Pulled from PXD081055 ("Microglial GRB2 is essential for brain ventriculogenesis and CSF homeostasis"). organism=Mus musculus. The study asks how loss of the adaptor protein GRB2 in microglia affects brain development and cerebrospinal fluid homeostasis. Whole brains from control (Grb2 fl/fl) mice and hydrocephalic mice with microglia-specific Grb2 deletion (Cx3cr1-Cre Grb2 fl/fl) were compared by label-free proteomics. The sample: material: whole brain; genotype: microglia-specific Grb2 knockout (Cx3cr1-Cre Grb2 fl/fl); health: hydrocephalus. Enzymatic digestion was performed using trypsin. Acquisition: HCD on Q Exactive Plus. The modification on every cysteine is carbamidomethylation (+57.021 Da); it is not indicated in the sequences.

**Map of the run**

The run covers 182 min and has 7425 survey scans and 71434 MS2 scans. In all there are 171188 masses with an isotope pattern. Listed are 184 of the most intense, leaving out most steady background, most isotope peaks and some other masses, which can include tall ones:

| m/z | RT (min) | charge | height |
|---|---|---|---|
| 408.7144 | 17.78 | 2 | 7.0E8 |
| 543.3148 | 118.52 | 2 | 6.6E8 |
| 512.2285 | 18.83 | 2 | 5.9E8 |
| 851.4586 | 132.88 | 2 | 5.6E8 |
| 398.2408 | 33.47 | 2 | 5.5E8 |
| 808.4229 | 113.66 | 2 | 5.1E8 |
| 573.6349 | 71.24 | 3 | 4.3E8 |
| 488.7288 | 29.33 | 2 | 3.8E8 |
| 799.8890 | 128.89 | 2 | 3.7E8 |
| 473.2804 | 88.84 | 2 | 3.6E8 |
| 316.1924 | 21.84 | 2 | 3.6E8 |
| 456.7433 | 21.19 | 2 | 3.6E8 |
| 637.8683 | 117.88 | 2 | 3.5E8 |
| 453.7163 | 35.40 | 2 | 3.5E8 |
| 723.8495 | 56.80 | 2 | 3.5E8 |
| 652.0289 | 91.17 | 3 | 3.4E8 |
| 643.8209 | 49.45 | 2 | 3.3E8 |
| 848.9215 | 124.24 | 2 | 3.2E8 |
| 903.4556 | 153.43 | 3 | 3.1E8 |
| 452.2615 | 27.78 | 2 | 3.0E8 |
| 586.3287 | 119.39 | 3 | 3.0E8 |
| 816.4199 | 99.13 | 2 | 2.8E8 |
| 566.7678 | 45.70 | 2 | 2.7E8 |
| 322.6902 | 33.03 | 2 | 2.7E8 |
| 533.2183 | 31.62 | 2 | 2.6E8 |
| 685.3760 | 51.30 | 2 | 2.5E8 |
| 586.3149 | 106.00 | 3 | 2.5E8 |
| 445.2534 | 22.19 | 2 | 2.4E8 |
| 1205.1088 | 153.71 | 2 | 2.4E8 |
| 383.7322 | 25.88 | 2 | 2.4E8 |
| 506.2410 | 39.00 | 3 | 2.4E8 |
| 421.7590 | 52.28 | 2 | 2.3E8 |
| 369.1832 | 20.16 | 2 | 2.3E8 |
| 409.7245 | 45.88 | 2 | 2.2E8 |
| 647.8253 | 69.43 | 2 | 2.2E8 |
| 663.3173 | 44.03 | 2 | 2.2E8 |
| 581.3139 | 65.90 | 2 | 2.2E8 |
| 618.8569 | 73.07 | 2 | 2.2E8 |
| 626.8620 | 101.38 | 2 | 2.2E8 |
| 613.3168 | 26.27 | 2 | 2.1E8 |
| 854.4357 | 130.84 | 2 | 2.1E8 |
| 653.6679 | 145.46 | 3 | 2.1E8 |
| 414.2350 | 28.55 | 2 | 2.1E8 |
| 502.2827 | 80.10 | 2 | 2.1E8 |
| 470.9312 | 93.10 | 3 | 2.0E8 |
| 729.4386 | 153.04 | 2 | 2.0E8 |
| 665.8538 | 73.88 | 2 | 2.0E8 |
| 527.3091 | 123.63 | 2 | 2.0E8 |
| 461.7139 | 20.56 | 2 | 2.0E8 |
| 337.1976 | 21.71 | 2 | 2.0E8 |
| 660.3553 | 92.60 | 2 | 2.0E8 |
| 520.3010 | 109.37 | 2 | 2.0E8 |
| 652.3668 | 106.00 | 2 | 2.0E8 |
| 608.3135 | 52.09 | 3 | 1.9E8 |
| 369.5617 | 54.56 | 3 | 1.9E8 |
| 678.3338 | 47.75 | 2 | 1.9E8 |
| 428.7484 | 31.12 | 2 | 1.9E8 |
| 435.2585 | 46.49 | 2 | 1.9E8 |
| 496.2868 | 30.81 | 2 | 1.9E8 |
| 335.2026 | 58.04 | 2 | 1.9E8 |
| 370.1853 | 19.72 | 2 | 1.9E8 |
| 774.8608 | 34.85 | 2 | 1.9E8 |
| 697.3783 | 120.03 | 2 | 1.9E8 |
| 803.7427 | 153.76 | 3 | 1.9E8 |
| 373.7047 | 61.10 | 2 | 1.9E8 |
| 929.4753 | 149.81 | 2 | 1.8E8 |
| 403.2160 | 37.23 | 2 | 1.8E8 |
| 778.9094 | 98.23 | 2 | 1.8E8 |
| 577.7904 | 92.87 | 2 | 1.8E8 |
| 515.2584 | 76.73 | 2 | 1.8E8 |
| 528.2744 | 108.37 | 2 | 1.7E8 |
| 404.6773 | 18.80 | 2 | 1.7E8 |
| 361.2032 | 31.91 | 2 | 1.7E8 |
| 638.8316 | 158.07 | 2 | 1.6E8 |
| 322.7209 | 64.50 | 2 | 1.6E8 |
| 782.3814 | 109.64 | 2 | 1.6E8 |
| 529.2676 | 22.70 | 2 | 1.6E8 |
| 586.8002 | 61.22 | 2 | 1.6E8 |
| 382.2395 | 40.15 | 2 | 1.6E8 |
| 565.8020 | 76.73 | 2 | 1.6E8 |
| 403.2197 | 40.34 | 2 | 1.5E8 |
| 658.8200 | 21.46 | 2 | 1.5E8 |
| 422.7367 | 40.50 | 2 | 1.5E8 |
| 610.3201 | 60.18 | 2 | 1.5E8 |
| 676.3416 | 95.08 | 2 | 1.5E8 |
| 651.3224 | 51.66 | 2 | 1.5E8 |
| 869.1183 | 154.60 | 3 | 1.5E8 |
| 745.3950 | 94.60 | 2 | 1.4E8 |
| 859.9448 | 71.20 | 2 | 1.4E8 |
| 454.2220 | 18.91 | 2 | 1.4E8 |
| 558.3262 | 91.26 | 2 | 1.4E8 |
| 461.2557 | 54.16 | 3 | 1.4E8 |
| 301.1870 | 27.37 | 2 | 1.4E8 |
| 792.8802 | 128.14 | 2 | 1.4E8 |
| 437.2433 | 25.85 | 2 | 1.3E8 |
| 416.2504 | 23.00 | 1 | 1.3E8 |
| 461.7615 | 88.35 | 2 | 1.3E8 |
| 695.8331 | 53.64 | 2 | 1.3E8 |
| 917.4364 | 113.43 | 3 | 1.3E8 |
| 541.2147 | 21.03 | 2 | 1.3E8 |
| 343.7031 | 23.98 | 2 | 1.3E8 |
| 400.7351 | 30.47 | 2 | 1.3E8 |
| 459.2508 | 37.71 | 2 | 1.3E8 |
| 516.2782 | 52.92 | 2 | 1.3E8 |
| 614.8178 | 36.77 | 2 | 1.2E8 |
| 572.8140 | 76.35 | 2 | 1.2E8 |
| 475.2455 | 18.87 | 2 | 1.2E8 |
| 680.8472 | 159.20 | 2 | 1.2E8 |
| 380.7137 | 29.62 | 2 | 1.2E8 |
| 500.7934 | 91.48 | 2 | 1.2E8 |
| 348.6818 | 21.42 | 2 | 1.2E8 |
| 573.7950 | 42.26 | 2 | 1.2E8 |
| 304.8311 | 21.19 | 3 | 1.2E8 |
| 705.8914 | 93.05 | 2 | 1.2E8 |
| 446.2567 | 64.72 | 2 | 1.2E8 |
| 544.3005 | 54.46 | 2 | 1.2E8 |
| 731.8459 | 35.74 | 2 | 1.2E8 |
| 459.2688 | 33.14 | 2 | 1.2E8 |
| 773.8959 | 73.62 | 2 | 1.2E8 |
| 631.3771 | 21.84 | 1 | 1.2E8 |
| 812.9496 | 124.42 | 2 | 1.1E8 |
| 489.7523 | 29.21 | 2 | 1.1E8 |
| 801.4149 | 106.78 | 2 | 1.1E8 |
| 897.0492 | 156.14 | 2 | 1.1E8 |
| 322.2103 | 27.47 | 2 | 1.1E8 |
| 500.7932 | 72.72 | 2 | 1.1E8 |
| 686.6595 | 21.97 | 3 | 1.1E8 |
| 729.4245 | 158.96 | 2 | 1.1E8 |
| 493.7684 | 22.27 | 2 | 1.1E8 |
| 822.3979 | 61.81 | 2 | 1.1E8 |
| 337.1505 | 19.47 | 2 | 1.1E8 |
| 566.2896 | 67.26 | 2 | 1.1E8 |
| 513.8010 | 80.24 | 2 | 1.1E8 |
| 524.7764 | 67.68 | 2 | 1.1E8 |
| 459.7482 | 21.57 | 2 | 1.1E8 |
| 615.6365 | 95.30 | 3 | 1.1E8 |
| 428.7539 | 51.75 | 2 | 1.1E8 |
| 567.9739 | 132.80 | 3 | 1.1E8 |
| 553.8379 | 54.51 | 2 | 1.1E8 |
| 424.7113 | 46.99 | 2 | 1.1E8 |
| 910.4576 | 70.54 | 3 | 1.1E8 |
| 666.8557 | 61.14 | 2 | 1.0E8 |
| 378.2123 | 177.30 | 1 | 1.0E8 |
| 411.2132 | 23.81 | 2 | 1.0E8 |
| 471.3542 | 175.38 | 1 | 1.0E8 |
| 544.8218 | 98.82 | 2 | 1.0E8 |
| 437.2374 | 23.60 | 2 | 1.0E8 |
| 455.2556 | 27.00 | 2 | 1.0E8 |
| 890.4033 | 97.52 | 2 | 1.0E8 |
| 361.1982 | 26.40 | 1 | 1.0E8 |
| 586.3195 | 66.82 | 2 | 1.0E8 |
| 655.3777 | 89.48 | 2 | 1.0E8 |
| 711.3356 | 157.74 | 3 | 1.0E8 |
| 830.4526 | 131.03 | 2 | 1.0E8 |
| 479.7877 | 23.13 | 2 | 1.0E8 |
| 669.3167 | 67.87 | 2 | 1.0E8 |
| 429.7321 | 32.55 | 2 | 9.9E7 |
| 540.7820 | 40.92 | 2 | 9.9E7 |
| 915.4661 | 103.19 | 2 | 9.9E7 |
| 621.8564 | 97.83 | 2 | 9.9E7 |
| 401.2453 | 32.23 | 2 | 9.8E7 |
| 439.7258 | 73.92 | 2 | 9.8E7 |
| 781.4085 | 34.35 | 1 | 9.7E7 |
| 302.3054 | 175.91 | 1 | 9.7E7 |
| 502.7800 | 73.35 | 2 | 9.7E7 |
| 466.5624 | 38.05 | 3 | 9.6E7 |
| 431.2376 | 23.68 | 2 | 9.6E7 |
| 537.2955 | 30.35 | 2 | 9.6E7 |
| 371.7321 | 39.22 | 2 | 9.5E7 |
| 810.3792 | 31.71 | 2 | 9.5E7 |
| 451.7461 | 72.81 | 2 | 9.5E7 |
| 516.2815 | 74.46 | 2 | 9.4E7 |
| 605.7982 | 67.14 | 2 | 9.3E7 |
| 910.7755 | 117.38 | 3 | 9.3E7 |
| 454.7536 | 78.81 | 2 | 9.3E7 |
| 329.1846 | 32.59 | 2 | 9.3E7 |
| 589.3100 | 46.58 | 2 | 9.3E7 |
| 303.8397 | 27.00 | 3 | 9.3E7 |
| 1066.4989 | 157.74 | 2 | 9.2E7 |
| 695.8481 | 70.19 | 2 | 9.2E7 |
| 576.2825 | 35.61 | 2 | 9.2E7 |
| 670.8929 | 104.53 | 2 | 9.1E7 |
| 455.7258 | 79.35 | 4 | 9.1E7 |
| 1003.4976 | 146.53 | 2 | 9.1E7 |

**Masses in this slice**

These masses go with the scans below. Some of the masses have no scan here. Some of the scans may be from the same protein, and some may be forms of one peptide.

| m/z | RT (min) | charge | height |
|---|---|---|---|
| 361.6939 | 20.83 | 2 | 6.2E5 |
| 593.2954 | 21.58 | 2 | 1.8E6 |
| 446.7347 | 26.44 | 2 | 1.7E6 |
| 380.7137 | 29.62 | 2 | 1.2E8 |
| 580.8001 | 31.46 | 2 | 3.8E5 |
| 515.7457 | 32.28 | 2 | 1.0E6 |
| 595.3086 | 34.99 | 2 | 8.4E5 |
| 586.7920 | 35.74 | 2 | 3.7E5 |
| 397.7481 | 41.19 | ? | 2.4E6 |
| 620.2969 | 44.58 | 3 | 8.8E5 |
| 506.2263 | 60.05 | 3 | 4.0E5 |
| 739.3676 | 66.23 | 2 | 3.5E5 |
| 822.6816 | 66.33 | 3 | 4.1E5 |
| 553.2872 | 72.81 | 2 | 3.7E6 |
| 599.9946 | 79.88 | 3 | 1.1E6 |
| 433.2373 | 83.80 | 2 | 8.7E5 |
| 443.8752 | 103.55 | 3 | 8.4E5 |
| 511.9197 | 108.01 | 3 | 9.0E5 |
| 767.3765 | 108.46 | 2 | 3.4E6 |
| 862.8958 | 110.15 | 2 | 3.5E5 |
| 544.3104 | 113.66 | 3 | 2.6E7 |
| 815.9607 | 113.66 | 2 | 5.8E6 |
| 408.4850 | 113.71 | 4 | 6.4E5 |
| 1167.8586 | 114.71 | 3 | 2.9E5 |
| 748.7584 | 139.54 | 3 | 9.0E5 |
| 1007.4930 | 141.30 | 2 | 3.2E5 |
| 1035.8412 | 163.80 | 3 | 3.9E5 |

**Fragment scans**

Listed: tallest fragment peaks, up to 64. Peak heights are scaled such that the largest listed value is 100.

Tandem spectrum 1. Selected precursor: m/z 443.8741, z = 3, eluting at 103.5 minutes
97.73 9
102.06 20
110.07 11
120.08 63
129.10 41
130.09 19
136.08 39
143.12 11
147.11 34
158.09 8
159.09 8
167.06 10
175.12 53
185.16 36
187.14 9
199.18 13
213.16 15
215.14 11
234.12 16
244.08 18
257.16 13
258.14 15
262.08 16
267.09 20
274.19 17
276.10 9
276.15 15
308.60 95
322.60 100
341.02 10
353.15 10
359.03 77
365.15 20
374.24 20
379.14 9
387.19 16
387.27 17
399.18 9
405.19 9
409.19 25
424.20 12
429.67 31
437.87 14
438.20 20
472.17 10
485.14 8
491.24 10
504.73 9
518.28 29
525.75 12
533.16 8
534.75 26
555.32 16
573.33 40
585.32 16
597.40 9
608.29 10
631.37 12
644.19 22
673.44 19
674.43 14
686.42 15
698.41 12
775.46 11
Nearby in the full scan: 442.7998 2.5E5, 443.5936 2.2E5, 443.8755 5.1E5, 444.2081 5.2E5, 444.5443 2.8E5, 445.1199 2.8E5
Top hit: NFSGAELEGLVR + a calcium ion in place of two protons (+37.947 Da) (site open) (highly likely)
From: Vesicle-fusing ATPase (Nsf, P46460)
Fragment matches:
y1 +R	175.12
y2 +V	274.19
y3 +L	387.27
y5 +EG	573.33
y6 +L	686.42
y9(2+) +GAE[Cation:Ca]	491.24
y10(2+) +S	534.75
y11(2+) +F	608.29
b6	644.19
y1-NH3	158.09
y2-NH3	257.16
y5-H2O	555.32
y10-H2O(2+)	525.75
a2	234.12
precursor-H2O(3+)	437.87
precursor-NH3(3+)	438.20
immonium E	102.06
immonium F	120.08

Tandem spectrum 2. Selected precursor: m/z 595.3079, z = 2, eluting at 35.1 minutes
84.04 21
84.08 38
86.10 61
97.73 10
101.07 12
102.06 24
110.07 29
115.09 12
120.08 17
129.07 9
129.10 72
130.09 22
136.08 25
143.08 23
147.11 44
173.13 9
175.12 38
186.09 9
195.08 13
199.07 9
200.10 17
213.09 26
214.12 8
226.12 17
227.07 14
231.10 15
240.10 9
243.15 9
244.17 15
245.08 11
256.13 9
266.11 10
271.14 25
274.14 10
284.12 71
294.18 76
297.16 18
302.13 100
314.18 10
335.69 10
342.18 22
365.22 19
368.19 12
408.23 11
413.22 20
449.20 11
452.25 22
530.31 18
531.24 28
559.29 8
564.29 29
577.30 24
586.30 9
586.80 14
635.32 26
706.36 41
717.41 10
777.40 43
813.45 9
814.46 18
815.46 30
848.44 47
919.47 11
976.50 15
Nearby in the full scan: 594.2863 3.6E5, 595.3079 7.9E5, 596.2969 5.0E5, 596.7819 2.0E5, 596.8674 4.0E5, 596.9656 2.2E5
Top hit: AAAGAAAAAGGFQR (almost certain)
From: AT-rich interactive domain-containing protein 1B (Arid1b, E9Q4N7)
Fragment matches:
y1 +R	175.12
y5	564.29
y6 +A	635.32
y7 +A	706.36
y8 +A	777.40
y9 +A	848.44
y10 +A	919.47
y11 +G	976.50
b2 +AA	143.08
b3 +A	214.12
b4 +G	271.14
b5 +A	342.18
b6 +A	413.22
a2	115.09
a4	243.15
a5	314.18
precursor-H2O(2+)	586.30
int(AGG)	186.09
int(AAG)	200.10
immonium Q-NH3	84.04
immonium Q	101.07
immonium F	120.08

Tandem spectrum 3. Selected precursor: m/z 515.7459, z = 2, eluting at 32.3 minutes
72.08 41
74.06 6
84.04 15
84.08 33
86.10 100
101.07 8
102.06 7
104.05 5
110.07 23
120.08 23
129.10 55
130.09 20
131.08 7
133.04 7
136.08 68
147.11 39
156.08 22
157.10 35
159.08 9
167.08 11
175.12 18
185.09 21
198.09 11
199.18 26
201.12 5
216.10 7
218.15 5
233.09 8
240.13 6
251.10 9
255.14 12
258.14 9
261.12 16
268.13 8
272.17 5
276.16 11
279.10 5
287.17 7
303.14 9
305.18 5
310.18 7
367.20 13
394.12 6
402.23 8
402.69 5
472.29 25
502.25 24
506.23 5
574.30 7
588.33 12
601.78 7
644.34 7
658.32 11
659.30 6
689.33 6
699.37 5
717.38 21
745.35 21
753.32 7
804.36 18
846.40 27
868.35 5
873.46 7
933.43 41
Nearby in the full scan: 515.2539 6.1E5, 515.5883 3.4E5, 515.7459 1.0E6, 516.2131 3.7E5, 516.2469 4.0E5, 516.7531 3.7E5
Top hit: PSTSGSFGYK (almost certain)
From: Neuron navigator 1 (Nav1, Q8CH77)
Fragment matches:
y1 +K	147.11
y2 +Y	310.18
y3 +G	367.20
y6 +GSF	658.32
y7 +S	745.35
y8 +T	846.40
y9 +S	933.43
b2 +PS	185.09
y1-H2O	129.10
y1-NH3	130.09
b2-H2O	167.08
b3-H2O	268.13
a2	157.10
a3	258.14
immonium T	74.06
immonium K-NH3	84.08
immonium F	120.08
immonium Y	136.08

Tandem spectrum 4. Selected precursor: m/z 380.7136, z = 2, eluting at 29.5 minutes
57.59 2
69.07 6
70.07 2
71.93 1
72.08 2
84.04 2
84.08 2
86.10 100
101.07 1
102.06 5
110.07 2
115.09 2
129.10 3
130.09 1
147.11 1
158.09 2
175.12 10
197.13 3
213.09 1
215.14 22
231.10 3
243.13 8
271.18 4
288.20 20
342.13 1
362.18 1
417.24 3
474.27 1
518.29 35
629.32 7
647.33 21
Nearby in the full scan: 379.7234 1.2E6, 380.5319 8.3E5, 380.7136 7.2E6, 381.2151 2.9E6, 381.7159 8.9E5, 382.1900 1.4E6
Top hit: LEAGDKK (about even) or LEAQATK (less likely)
More than one peptide fits the precursor and some of the fragments.
Fragment matches, assuming the first:
y1 +K	147.11
y5	518.29
y6 +E	647.33
b2 +LE	243.13
y1-H2O	129.10
y1-NH3	130.09
y6-H2O	629.32
a2	215.14
immonium E-H2O	84.04
immonium K-NH3	84.08
immonium L/I	86.10
immonium E	102.06

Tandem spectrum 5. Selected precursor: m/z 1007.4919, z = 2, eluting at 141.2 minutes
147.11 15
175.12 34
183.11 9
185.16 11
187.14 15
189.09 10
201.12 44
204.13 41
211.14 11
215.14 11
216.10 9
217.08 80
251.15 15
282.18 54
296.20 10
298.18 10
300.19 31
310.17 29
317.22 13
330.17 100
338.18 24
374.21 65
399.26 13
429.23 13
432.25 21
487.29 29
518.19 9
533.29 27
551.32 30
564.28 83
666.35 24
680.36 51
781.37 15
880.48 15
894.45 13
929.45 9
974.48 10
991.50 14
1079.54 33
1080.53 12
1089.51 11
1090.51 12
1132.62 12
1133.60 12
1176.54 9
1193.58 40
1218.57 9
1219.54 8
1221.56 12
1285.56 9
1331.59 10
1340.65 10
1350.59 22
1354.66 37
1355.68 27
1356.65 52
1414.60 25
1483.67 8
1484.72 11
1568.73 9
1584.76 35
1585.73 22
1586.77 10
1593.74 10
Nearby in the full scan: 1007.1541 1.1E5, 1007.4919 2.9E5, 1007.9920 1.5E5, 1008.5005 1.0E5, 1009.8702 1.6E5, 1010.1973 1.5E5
Top hit: SELVTESQMQSIFTDIGK at M+1 (highly likely)
Fragment matches:
y1 +K	147.11
y2 +G	204.13
y3 +I	317.22
y4 +D	432.25
y5 +T	533.29
y6 +F	680.36
y8 +SI	880.48
y12	1354.66
y14 +TE	1584.76
b2 +SE	217.08
b3 +L	330.17
b4 +V	429.23
y3-NH3	300.19
y9-NH3	991.50
a2	189.09

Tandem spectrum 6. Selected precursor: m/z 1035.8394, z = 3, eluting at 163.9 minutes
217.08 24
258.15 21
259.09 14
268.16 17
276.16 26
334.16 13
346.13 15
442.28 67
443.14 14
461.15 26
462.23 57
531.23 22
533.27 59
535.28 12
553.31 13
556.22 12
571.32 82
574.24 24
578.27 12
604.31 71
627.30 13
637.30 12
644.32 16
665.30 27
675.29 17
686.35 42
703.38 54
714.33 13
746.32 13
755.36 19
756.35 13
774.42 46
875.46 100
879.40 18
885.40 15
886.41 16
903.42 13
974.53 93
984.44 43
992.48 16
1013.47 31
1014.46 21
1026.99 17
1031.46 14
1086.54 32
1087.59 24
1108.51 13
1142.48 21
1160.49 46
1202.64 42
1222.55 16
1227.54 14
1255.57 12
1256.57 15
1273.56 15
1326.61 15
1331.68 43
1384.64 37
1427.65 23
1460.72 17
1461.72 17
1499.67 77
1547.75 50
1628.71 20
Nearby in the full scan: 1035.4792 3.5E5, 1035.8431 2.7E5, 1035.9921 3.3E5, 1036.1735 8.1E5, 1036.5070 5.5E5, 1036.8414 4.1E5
Top hit: TVSNELEEEELATLSEEDIVTAVAAWEK (almost certain)
From: Methionine--tRNA ligase, cytoplasmic (Mars1, Q68FL6)
Fragment matches:
y2 +EK	276.16
y3 +W	462.23
y4 +A	533.27
y5 +A	604.31
y6 +V	703.38
y7 +A	774.42
y8 +T	875.46
y9 +V	974.53
y11 +DI	1202.64
y12 +E	1331.68
y13 +E	1460.72
y14 +S	1547.75
b5	531.23
b6 +L	644.32
b9 +EEE	1031.46
b10 +E	1160.49
b11 +L	1273.56
y2-H2O	258.15
y6-NH3	686.35
b6-NH3	627.30
b7-H2O	755.36
b7-NH3	756.35
b10-H2O	1142.48
b11-H2O	1255.57
b11-NH3	1256.57
b12-H2O	1326.61
b13-H2O	1427.65
int(SE)	217.08
int(EE)	259.09
int(SEE)	346.13
int(SEED)	461.15
y13 isotope	1461.72
Another precursor seems to contribute: LMSANASDLPLSIECFMNDIDVSGTMNR (3+, m/z 1034.47): y5 578.27, y6 665.30, y8 879.40, y9 992.48, y13 1499.67

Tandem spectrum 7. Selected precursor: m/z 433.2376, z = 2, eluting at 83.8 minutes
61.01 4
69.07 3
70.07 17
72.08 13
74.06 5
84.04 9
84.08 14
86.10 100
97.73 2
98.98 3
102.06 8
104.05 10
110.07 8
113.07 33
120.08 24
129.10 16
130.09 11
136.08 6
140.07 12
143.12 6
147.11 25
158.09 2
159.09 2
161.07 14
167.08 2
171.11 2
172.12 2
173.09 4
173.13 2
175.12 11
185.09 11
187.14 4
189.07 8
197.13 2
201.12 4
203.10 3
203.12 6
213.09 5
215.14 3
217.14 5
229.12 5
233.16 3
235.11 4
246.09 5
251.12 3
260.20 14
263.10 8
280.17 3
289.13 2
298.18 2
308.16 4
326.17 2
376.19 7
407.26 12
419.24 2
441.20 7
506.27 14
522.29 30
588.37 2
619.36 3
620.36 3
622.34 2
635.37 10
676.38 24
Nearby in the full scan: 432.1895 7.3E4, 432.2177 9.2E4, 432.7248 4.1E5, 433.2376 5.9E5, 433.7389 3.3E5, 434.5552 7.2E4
Top hit: ETIDFLK (almost certain)
From: Neuron navigator 1 (Nav1, Q8CH77)
Fragment matches:
y1 +K	147.11
y2 +L	260.20
y3 +F	407.26
y4 +D	522.29
y5 +I	635.37
y1-H2O	129.10
y1-NH3	130.09
b2-H2O	213.09
b3-H2O	326.17
b4-H2O	441.20
a1	102.06
a2	203.10
int(TI-CO)	187.14
int(TI-H2O)	197.13
int(ID-CO)	201.12
int(TI)	215.14
int(ID)	229.12
int(DF-CO)	235.11
int(DF)	263.10
int(IDF)	376.19
immonium T	74.06
immonium E-H2O	84.04
immonium K-NH3	84.08
immonium L/I	86.10
immonium F	120.08
Another precursor seems to contribute: GMGLSLMR (2+, m/z 432.73): y1 175.12, b2 189.07, b3 246.09, y3 419.24, y4 506.27, y5 619.36, y6 676.38

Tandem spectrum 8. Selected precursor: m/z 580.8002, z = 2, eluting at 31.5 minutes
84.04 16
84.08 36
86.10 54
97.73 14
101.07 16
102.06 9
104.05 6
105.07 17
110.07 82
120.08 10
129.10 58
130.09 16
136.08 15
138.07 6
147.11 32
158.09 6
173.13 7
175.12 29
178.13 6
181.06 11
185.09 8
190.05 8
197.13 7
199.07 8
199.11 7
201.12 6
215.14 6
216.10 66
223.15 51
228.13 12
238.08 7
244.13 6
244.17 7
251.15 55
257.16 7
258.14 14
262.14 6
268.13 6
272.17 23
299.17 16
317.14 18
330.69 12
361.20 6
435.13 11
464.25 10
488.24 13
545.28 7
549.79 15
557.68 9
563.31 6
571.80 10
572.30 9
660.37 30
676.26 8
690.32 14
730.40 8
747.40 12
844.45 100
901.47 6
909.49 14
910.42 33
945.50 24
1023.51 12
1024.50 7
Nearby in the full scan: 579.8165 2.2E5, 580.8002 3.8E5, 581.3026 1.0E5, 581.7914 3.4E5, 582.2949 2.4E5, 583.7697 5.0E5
Top hit: SQTPSPSTLSR (almost certain)
From: Ral GTPase-activating protein subunit alpha-1 (Ralgapa1, Q6GYP7)
Fragment matches:
y1 +R	175.12
y6	660.37
y6(2+)	330.69
y7 +S	747.40
y8 +P	844.45
y9 +T	945.50
b2 +SQ	216.10
b3 +T	317.14
y1-NH3	158.09
y9-H2O(2+)	464.25
b2-NH3	199.07
immonium Q-NH3	84.04
immonium L/I	86.10
immonium Q	101.07

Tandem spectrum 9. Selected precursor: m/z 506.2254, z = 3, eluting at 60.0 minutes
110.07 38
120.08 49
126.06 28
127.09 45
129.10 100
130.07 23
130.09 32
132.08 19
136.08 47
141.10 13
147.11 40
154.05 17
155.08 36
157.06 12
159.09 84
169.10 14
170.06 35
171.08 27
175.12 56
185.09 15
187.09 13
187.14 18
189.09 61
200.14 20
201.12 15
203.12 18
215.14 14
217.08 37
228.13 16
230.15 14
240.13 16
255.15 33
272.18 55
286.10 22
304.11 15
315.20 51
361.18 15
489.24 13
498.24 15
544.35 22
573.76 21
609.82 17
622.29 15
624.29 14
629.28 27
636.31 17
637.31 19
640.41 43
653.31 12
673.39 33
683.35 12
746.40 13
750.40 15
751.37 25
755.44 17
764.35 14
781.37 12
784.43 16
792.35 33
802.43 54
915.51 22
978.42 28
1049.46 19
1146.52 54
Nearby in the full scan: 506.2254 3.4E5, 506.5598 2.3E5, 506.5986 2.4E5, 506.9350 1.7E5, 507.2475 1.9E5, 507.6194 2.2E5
Top hit: SEGPPAWYMHGER (almost certain)
From: Neuron navigator 1 (Nav1, Q8CH77)
Fragment matches:
y1 +R	175.12
y3 +GE	361.18
y4 +H	498.24
y5 +M	629.28
y6 +Y	792.35
y7 +W	978.42
y8 +A	1049.46
y9 +P	1146.52
y9(2+)	573.76
y10(2+) +P	622.29
b2 +SE	217.08
a2	189.09
immonium H	110.07
immonium Y	136.08
immonium W	159.09
Another precursor seems to contribute: WLSSEIEETKPAK (3+, m/z 506.60): y1 147.11, y3 315.20, y5 544.35, y6 673.39, y7 802.43, y8 915.51

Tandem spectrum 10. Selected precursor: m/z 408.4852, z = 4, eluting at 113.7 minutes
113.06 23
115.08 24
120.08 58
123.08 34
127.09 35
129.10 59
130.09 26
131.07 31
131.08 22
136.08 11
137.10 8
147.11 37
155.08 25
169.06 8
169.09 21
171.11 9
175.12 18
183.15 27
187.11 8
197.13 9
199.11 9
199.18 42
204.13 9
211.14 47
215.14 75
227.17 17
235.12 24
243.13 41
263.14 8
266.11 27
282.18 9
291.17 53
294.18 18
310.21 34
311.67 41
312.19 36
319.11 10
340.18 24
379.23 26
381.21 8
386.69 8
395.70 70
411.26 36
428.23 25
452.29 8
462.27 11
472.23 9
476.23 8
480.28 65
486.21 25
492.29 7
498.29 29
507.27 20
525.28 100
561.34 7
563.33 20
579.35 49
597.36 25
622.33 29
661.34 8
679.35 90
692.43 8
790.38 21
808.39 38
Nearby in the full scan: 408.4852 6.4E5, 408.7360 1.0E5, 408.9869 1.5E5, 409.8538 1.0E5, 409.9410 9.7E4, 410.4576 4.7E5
Top hit: TPLVSVLLEGPPHSGK (almost certain)
From: Vesicle-fusing ATPase (Nsf, P46460)
Fragment matches:
y1 +K	147.11
y2 +G	204.13
y3 +S	291.17
y4 +H	428.23
y5 +P	525.28
y5(2+)	263.14
y6 +P	622.33
y6(2+)	311.67
y7 +G	679.35
y7(2+)	340.18
y8 +E	808.39
b2 +TP	199.11
b3 +L	312.19
b4 +V	411.26
b5 +S	498.29
b6 +V	597.36
y1-H2O	129.10
y1-NH3	130.09
y2-NH3	187.11
y5-H2O	507.27
y7-H2O	661.34
y8-H2O	790.38
y8-H2O(2+)	395.70
b3-H2O	294.18
b5-H2O	480.28
b6-H2O	579.35
b7-H2O	692.43
a2	171.11
int(GP-CO)	127.09
int(GP)	155.08
int(PL-CO)	183.15
int(LL-CO)	199.18
int(PL)	211.14
int(LE-CO)	215.14
int(LL)	227.17
int(PH)	235.12
int(LE)	243.13
int(PLV)	310.21
int(PPHSG)	476.23

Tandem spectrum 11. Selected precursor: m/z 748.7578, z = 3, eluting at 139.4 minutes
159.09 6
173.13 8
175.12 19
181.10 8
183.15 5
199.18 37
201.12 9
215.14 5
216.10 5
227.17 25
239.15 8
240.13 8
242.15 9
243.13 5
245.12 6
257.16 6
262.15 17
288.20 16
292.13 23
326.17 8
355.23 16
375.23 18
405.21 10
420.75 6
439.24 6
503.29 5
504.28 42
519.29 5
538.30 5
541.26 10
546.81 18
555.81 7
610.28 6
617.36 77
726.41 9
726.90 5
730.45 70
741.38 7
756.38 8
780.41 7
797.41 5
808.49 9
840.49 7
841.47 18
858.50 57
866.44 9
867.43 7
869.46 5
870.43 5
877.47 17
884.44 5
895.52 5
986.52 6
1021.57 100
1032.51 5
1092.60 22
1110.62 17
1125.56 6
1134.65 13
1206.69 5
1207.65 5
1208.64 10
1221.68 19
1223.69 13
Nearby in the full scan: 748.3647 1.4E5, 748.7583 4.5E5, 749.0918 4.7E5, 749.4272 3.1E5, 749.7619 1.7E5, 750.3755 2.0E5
Top hit: LLQKPLDSQSIYQLIEISR (almost certain)
From: Secretogranin-2 (Scg2, Q03517)
Fragment matches:
y1 +R	175.12
y2 +S	262.15
y3 +I	375.23
y4 +E	504.28
y5 +I	617.36
y6 +L	730.45
y7 +Q	858.50
y8 +Y	1021.57
y9 +I	1134.65
y10 +S	1221.68
b2 +LL	227.17
b3 +Q	355.23
b7	808.49
b8 +S	895.52
b10 +QS	1110.62
b10(2+)	555.81
b11 +I	1223.69
y2-NH3	245.12
y7-H2O	840.49
y7-NH3	841.47
y7-H2O(2+)	420.75
b9-H2O(2+)	503.29
b10-H2O	1092.60
b10-H2O(2+)	546.81
a2	199.18
int(SI-CO)	173.13
int(SI)	201.12
int(IE-CO)	215.14
int(SQ)	216.10
int(LQ)	242.15
int(IE)	243.13
int(QK)	257.16
int(YQ)	292.13
int(PLD)	326.17
int(IYQ)	405.21
int(PLDSQ)	541.26

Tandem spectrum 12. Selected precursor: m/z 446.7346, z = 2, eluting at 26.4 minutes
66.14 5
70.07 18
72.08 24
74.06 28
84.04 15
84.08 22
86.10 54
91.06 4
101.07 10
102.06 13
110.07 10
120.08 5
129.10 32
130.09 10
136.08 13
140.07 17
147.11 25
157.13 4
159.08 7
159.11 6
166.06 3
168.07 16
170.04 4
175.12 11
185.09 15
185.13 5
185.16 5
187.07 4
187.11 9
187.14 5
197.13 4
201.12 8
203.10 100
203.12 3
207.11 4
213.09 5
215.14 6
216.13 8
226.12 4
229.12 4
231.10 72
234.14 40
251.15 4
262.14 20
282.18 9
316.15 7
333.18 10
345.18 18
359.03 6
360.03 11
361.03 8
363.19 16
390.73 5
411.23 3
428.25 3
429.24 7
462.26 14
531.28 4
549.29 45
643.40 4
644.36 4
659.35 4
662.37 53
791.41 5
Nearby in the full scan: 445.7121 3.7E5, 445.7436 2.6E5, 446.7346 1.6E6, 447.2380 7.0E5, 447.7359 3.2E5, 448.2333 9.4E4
Top hit: TEISVESK (almost certain)
From: Twinfilin-2 (Twf2, Q9Z0P5)
Fragment matches:
y1 +K	147.11
y2 +S	234.14
y3 +E	363.19
y4 +V	462.26
y5 +S	549.29
y6 +I	662.37
y7 +E	791.41
b2 +TE	231.10
y1-H2O	129.10
y1-NH3	130.09
y2-H2O	216.13
y3-H2O	345.18
y5-H2O	531.28
y6-H2O	644.36
b2-H2O	213.09
a1	74.06
a2	203.10
int(SV-CO)	159.11
int(SV)	187.11
int(IS)	201.12
int(VE)	229.12
int(SVE)	316.15
int(EISV)	429.24
immonium V	72.08
immonium E-H2O	84.04
immonium K-NH3	84.08
immonium L/I	86.10
immonium E	102.06

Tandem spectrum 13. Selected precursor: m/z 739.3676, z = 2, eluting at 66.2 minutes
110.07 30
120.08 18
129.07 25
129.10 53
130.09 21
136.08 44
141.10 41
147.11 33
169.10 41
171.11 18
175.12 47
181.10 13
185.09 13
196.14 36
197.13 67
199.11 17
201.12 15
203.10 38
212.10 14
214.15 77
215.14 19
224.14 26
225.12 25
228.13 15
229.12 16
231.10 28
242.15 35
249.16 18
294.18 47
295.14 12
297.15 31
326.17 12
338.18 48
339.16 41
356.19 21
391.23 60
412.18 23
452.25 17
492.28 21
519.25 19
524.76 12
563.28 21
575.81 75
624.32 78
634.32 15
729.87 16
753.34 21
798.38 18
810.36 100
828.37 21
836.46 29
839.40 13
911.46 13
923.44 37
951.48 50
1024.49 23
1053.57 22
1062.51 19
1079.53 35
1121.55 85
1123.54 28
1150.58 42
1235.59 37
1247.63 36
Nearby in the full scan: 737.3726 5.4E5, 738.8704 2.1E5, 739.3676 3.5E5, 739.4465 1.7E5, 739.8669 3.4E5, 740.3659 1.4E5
Top hit: TEPAQDSSGLTPFK (highly likely)
From: WASH complex subunit 2 (Washc2, Q6PGL7)
Fragment matches:
y1 +K	147.11
y2 +F	294.18
y3 +P	391.23
y4 +T	492.28
y8	836.46
y9 +D	951.48
y10 +Q	1079.53
y11 +A	1150.58
y12 +P	1247.63
y12(2+)	624.32
b2 +TE	231.10
y1-H2O	129.10
y1-NH3	130.09
y10-NH3	1062.51
a2	203.10
int(PAQ)	297.15
int(PAQD)	412.18
immonium F	120.08
Another precursor seems to contribute: QINPTLGSQEDFK (2+, m/z 738.87): b2 242.15, b3 356.19, y6 753.34, y7 810.36, y8 923.44, y9 1024.49, y10 1121.55, y11 1235.59

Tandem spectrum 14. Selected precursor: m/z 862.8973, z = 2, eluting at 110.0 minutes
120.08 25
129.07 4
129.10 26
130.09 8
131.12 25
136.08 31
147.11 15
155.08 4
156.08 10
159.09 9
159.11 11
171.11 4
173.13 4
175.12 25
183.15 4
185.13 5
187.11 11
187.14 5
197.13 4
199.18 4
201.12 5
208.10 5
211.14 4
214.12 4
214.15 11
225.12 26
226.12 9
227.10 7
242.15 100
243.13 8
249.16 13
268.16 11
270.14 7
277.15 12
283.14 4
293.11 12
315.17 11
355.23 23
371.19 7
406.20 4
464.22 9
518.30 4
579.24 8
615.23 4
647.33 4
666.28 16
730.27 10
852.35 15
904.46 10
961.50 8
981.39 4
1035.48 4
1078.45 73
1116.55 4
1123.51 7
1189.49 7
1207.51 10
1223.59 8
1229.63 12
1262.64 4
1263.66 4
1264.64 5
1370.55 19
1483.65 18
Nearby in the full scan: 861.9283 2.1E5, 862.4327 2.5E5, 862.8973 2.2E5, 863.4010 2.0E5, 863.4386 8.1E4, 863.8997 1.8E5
Top hit: LQLYEPEWSDDMAK (almost certain)
From: Neuron navigator 1 (Nav1, Q8CH77)
Fragment matches:
y1 +K	147.11
y4 +DMA	464.22
y5 +D	579.24
y6 +S	666.28
y7 +W	852.35
y8 +E	981.39
y9 +P	1078.45
y11 +YE	1370.55
y12 +L	1483.65
b2 +LQ	242.15
b3 +L	355.23
b4 +Y	518.30
y1-H2O	129.10
y1-NH3	130.09
y2-NH3	201.12
y10-H2O	1189.49
b2-NH3	225.12
a2	214.15
int(EP)	227.10
int(LY-CO)	249.16
int(LY)	277.15
int(YE)	293.11
int(PEWSDD)	730.27
immonium Y	136.08
immonium W	159.09

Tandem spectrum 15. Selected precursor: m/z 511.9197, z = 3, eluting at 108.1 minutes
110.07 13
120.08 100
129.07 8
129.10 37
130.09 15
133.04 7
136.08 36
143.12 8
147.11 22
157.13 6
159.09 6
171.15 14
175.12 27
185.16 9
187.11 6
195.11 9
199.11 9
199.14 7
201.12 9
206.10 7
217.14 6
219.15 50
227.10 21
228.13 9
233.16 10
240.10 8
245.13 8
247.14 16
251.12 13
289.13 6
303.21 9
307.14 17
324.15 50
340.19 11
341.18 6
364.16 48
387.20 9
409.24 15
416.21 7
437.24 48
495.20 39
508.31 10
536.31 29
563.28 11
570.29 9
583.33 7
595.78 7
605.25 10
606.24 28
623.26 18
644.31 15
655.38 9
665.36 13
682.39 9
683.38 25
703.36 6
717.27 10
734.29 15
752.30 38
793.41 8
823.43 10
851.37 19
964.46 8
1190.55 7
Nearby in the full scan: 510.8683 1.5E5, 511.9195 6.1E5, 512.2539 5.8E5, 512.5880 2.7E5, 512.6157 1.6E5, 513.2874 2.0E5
Top hit: VFPPEIVEQMGCK (almost certain)
From: Vesicle-fusing ATPase (Nsf, P46460)
Fragment matches:
y1 +K	147.11
y2 +C	307.14
y3 +G	364.16
y4 +M	495.20
y5 +Q	623.26
y6 +E	752.30
y7 +V	851.37
y8 +I	964.46
y10 +PE	1190.55
y10(2+)	595.78
y11(2+) +P	644.31
b2 +VF	247.14
b5 +PPE	570.29
b6 +I	683.38
y1-H2O	129.10
y1-NH3	130.09
y2-H2O	289.13
y5-NH3	606.24
y6-H2O	734.29
b6-H2O	665.36
a2	219.15
a6	655.38
int(PP)	195.11
int(PE-CO)	199.11
int(PE)	227.10
int(FP)	245.13
int(PPE)	324.15
int(PEI)	340.19
int(PPEI)	437.24
int(PPEIV)	536.31
immonium F	120.08
immonium C(cam)	133.04

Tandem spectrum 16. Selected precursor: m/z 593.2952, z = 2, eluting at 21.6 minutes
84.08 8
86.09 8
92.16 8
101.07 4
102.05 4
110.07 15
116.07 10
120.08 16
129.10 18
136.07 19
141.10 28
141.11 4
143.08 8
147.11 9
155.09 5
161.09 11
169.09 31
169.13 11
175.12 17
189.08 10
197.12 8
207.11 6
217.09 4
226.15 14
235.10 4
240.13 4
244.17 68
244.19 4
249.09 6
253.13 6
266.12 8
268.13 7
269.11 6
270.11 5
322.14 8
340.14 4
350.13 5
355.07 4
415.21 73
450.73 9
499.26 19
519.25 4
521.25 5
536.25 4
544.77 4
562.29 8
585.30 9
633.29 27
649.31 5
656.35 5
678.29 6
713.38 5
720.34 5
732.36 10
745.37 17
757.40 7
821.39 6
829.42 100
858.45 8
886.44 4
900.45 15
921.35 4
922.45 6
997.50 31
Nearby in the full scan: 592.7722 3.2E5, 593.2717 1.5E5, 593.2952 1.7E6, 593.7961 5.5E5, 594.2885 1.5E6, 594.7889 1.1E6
Top hit: STPAPVNQTDR (almost certain)
From: Neuron navigator 1 (Nav1, Q8CH77)
Fragment matches:
y4	519.25
y5 +N	633.29
y6 +V	732.36
y7 +P	829.42
y7(2+)	415.21
y8 +A	900.45
y8(2+)	450.73
y9 +P	997.50
y9(2+)	499.26
b3-H2O	268.13

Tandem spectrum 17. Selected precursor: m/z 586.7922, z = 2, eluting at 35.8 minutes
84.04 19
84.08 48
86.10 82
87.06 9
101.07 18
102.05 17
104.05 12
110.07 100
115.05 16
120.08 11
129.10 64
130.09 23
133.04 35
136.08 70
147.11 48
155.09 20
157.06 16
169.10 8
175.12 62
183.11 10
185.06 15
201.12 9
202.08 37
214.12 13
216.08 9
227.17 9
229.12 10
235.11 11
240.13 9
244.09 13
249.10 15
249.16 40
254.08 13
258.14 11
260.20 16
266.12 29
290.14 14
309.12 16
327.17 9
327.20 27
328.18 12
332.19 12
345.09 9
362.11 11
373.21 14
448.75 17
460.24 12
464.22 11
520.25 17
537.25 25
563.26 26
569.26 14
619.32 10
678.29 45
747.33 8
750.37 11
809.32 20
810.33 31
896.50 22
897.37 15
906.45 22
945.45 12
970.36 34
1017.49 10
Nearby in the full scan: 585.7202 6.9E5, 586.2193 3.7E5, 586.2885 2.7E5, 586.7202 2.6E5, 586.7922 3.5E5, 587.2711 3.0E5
Top hit: LNDELQSPEK (more likely than not)
From: 480-kDa ankyrinG (Ank3, W6PPR4), if the peptide is right
Fragment matches:
y1 +K	147.11
y3 +PE	373.21
y4 +S	460.24
y8	945.45
y1-H2O	129.10
y1-NH3	130.09
y2-H2O	258.14
y8-H2O(2+)	464.22
immonium E-H2O	84.04
immonium K-NH3	84.08
immonium L/I	86.10
immonium N	87.06
immonium Q	101.07
immonium E	102.05
Another precursor seems to contribute: SNCMDCLDR (2+, m/z 585.72): y1 175.12, b2 202.08, y2 290.14, b3 362.11, y4 563.26, y5 678.29, y6 809.32

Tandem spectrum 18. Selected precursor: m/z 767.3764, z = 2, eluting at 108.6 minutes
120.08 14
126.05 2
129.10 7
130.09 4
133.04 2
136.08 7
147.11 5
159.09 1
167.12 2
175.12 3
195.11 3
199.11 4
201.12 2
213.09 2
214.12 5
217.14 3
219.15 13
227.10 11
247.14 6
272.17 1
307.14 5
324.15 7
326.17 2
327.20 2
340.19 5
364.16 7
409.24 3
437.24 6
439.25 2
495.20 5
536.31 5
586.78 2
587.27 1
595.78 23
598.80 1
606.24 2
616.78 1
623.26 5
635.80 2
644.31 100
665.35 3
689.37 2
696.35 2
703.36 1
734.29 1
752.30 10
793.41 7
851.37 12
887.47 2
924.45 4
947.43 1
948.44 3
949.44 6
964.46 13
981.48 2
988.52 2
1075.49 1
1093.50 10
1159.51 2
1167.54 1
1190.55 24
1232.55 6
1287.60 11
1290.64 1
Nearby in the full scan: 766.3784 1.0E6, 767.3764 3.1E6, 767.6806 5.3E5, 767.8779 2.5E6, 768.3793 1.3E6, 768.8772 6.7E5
The same neutral mass as scan 15, in a different charge state and at about the same time. Recurring here: scan 15's y4, y5, y6, y7, y8, y10, y10(2+) and y11(2+).
Top hit: VFPPEIVEQMGCK (almost certain)
From: Vesicle-fusing ATPase (Nsf, P46460)
Fragment matches:
y1 +K	147.11
y2 +C	307.14
y3 +G	364.16
y4 +M	495.20
y5 +Q	623.26
y6 +E	752.30
y7 +V	851.37
y8 +I	964.46
y9 +E	1093.50
y10 +P	1190.55
y10(2+)	595.78
y11 +P	1287.60
y11(2+)	644.31
b2 +VF	247.14
y1-H2O	129.10
y1-NH3	130.09
y5-NH3	606.24
y6-H2O	734.29
y8-NH3	947.43
y9-H2O	1075.49
y10-H2O(2+)	586.78
y10-NH3(2+)	587.27
y11-NH3(2+)	635.80
a2	219.15
int(PP-CO)	167.12
int(PP)	195.11
int(PE-CO)	199.11
int(PE)	227.10
int(PPE)	324.15
int(PEI)	340.19
int(PPEI)	437.24
int(PEIV)	439.25
int(PPEIV)	536.31
int(PPEIVE)	665.35
int(PEIVEQ)	696.35
immonium F	120.08
immonium C(cam)	133.04

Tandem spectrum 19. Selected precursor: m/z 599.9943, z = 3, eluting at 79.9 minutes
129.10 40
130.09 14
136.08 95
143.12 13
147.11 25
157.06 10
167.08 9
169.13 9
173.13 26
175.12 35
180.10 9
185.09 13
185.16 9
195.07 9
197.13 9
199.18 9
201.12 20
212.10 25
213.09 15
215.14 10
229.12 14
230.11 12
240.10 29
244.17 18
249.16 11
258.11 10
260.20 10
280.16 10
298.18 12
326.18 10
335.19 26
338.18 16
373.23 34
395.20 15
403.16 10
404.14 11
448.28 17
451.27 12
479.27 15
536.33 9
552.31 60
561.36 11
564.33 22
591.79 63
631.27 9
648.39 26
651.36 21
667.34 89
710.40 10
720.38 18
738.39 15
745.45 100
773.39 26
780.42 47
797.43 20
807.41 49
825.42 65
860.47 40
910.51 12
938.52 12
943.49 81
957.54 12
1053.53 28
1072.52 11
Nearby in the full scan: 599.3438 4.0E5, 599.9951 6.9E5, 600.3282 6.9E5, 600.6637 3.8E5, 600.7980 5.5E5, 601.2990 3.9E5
Top hit: GGPRPVSSSIDPSLLSTK (almost certain)
From: Neuron navigator 1 (Nav1, Q8CH77)
Fragment matches:
y1 +K	147.11
y3 +ST	335.19
y4 +L	448.28
y5 +L	561.36
y6 +S	648.39
y7 +P	745.45
y7(2+)	373.23
y8 +D	860.47
b3 +GGP	212.10
b6 +RPV	564.33
b7 +S	651.36
b7(2+)	326.18
b8 +S	738.39
b9 +S	825.42
b11 +ID	1053.53
y1-H2O	129.10
y1-NH3	130.09
b8-H2O	720.38
b9-H2O	807.41
b14-NH3(2+)	667.34
a6	536.33
a8	710.40
a9	797.43
int(PS-H2O)	167.08
int(PV-CO)	169.13
int(SI-CO)	173.13
int(PS)	185.09
int(PV)	197.13
int(SI)	201.12
int(DP)	213.09
int(ID)	229.12
int(PSL-H2O)	280.16
int(PSL)	298.18
Another precursor seems to contribute: QEYLDTLYR (2+, m/z 600.80): y1 175.12, b2 258.11, y2 338.18, y3 451.27, y4 552.31, y6 780.42, y7 943.49, y8 1072.52

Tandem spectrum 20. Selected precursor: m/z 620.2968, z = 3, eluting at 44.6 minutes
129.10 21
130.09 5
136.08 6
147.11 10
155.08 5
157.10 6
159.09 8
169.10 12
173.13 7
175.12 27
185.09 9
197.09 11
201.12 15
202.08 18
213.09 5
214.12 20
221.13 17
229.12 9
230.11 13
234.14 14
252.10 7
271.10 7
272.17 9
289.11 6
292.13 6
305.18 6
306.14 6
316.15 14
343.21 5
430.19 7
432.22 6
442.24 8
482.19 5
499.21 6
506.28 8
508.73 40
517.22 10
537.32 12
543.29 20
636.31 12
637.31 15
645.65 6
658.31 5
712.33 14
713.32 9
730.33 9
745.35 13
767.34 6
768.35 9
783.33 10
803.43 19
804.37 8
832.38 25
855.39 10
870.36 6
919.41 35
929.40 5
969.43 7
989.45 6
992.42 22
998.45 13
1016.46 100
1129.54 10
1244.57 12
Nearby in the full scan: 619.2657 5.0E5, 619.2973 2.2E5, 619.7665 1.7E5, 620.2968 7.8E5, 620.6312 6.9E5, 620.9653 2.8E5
Top hit: VNSNSLDLPSSSDTHASK (almost certain)
From: Neuron navigator 1 (Nav1, Q8CH77)
Fragment matches:
y1 +K	147.11
y2 +S	234.14
y3 +A	305.18
y4 +H	442.24
y5 +T	543.29
y6 +D	658.31
y7 +S	745.35
y8 +S	832.38
y9 +S	919.41
y10 +P	1016.46
y10(2+)	508.73
y11 +L	1129.54
y12 +D	1244.57
b2 +VN	214.12
b7	730.33
y1-H2O	129.10
y1-NH3	130.09
y10-H2O	998.45
b2-NH3	197.09
b7-H2O	712.33
b16-H2O(2+)	804.37
int(PS-CO)	157.10
int(SL-CO)	173.13
int(PS)	185.09
int(SL)	201.12
int(NS)	202.08
int(LD)	229.12
int(SNS-H2O)	271.10
int(SNS)	289.11
int(SLD)	316.15
int(NSLD)	430.19

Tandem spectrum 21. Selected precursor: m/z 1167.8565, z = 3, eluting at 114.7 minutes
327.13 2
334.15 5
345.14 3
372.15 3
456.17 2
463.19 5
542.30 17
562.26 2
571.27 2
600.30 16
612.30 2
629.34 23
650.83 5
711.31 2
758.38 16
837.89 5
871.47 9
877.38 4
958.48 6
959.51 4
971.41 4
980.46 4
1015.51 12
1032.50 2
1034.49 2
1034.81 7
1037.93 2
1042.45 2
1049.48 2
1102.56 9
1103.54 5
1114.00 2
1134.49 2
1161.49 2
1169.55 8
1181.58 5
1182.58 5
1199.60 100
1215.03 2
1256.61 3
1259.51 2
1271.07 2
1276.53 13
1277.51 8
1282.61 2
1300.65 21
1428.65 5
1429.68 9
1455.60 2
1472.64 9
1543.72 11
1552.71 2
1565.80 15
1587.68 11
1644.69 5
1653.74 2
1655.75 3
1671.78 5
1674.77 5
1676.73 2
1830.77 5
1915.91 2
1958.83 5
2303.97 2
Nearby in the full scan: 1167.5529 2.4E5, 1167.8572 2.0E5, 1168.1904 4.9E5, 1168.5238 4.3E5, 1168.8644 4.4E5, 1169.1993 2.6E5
Top hit: SFADENNVFHDPVDGWQNETPSGSLESPAQAR (almost certain)
From: 480-kDa ankyrinG (Ank3, W6PPR4)
Fragment matches:
y5	542.30
y6 +S	629.34
y7 +E	758.38
y8 +L	871.47
y9 +S	958.48
y10 +G	1015.51
y11 +S	1102.56
y12 +P	1199.60
y12(2+)	600.30
y13 +T	1300.65
y13(2+)	650.83
y14 +E	1429.68
y15 +N	1543.72
y16 +Q	1671.78
b8	877.38
b10 +FH	1161.49
b11 +D	1276.53
b13 +PV	1472.64
b14 +D	1587.68
b15 +G	1644.69
b16 +W	1830.77
b17 +Q	1958.83
y6-NH3	612.30
y12-H2O	1181.58
y12-NH3	1182.58
b11-NH3	1259.51
b13-NH3	1455.60
b17-NH3(2+)	971.41
int(NET-H2O)	327.13
int(NET)	345.14
int(QNE)	372.15
int(PSGSLE)	571.27

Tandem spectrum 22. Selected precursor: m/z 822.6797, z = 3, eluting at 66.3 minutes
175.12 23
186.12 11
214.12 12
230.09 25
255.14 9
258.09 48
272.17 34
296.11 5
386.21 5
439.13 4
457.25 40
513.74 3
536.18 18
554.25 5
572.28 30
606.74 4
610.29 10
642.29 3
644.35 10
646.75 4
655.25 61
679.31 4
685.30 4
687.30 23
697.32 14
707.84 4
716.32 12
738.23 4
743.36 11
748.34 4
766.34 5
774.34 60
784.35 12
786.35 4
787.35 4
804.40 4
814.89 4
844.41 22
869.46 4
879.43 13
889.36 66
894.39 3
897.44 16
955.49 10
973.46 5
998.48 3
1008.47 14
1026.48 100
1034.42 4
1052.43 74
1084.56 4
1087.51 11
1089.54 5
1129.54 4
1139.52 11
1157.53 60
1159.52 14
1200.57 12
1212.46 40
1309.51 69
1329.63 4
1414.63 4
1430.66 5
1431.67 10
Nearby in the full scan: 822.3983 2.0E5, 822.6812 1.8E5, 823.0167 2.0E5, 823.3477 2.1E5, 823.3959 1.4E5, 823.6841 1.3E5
Top hit: GSQVTHSSLEMPCYDSDDANPR (almost certain)
From: Neuron navigator 1 (Nav1, Q8CH77)
Fragment matches:
y1 +R	175.12
y2 +P	272.17
y3 +N	386.21
y4 +A	457.25
y5 +D	572.28
y6 +D	687.30
y7 +S	774.34
y8 +D	889.36
y9 +Y	1052.43
y10 +C	1212.46
y10(2+)	606.74
y11 +P	1309.51
y11(2+)	655.25
b6	610.29
b7 +S	697.32
b8 +S	784.35
b9 +L	897.44
b10 +E	1026.48
b10(2+)	513.74
b11 +M	1157.53
y2-NH3	255.14
y9-H2O	1034.42
y11-NH3(2+)	646.75
b7-H2O	679.31
b8-H2O	766.34
b9-H2O	879.43
b10-H2O	1008.47
b11-H2O	1139.52
a10	998.48
a11	1129.54
int(PC-CO)	230.09
int(PC)	258.09
int(CYD)	439.13
int(PCYD)	536.18
int(PCYDSD)	738.23

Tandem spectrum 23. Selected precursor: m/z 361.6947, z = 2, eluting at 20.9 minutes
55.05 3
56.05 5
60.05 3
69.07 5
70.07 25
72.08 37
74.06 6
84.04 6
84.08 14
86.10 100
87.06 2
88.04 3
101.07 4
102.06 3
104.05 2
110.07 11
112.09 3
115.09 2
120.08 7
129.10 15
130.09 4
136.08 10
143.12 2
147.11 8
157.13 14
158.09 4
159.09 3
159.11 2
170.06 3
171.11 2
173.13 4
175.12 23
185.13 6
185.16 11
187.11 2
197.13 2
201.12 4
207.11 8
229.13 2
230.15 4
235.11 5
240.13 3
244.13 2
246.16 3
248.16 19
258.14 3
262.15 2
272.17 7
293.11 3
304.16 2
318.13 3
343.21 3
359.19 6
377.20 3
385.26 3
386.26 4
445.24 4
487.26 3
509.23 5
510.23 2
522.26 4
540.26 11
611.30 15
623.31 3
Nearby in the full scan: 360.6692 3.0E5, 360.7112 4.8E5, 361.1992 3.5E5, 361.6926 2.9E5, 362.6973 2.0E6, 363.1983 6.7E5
Top hit: not identified

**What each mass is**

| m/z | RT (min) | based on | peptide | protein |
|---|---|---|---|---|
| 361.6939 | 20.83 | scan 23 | unlabelled | - |
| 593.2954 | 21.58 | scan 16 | STPAPVNQTDR | Nav1 |
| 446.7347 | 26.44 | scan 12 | TEISVESK | Twf2 |
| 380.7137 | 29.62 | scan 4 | LEAGDKK (only a guess) | - |
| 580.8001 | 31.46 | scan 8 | SQTPSPSTLSR | Ralgapa1 |
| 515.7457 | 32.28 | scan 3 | PSTSGSFGYK | Nav1 |
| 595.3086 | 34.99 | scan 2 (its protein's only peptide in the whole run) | AAAGAAAAAGGFQR | Arid1b (rests on one peptide) |
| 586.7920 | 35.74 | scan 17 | LNDELQSPEK (uncertain) | Ank3, if the peptide is right |
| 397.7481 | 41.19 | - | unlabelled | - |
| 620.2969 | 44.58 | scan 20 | VNSNSLDLPSSSDTHASK | Nav1 |
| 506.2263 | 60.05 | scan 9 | SEGPPAWYMHGER | Nav1 |
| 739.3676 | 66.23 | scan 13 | TEPAQDSSGLTPFK | Washc2 |
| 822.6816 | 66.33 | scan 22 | GSQVTHSSLEMPCYDSDDANPR | Nav1 |
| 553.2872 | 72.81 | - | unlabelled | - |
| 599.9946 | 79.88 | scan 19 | GGPRPVSSSIDPSLLSTK | Nav1 |
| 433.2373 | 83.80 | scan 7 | ETIDFLK | Nav1 |
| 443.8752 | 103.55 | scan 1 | NFSGAELEGLVR with a calcium ion in place of two protons (+37.947 Da) (unlocalised) | Nsf |
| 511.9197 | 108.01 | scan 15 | VFPPEIVEQMGCK | Nsf |
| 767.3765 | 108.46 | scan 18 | VFPPEIVEQMGCK | Nsf |
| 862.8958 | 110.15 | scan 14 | LQLYEPEWSDDMAK | Nav1 |
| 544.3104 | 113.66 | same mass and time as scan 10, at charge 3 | TPLVSVLLEGPPHSGK | Nsf |
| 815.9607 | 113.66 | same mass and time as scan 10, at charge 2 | TPLVSVLLEGPPHSGK | Nsf |
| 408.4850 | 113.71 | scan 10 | TPLVSVLLEGPPHSGK | Nsf |
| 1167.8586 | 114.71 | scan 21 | SFADENNVFHDPVDGWQNETPSGSLESPAQAR | Ank3 |
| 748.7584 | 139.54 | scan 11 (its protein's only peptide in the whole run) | LLQKPLDSQSIYQLIEISR | Scg2 (rests on one peptide) |
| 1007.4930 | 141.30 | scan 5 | SELVTESQMQSIFTDIGK at M+1 | - |
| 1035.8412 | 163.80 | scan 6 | TVSNELEEEELATLSEEDIVTAVAAWEK | Mars1 |

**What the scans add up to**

- Scans 1, 10, 15 and 18: 3 peptides of Vesicle-fusing ATPase (Nsf, P46460). These scans cover residues 239-251, 435-446 and 534-549 of its 744 residues.
- Scans 3, 7, 9, 14, 16, 19, 20 and 22: 8 peptides of Neuron navigator 1 (Nav1, Q8CH77). These scans cover residues 107-120, 284-305, 342-354, 602-611, 691-708, 728-738, 806-823 and 1142-1148 of its 1875 residues.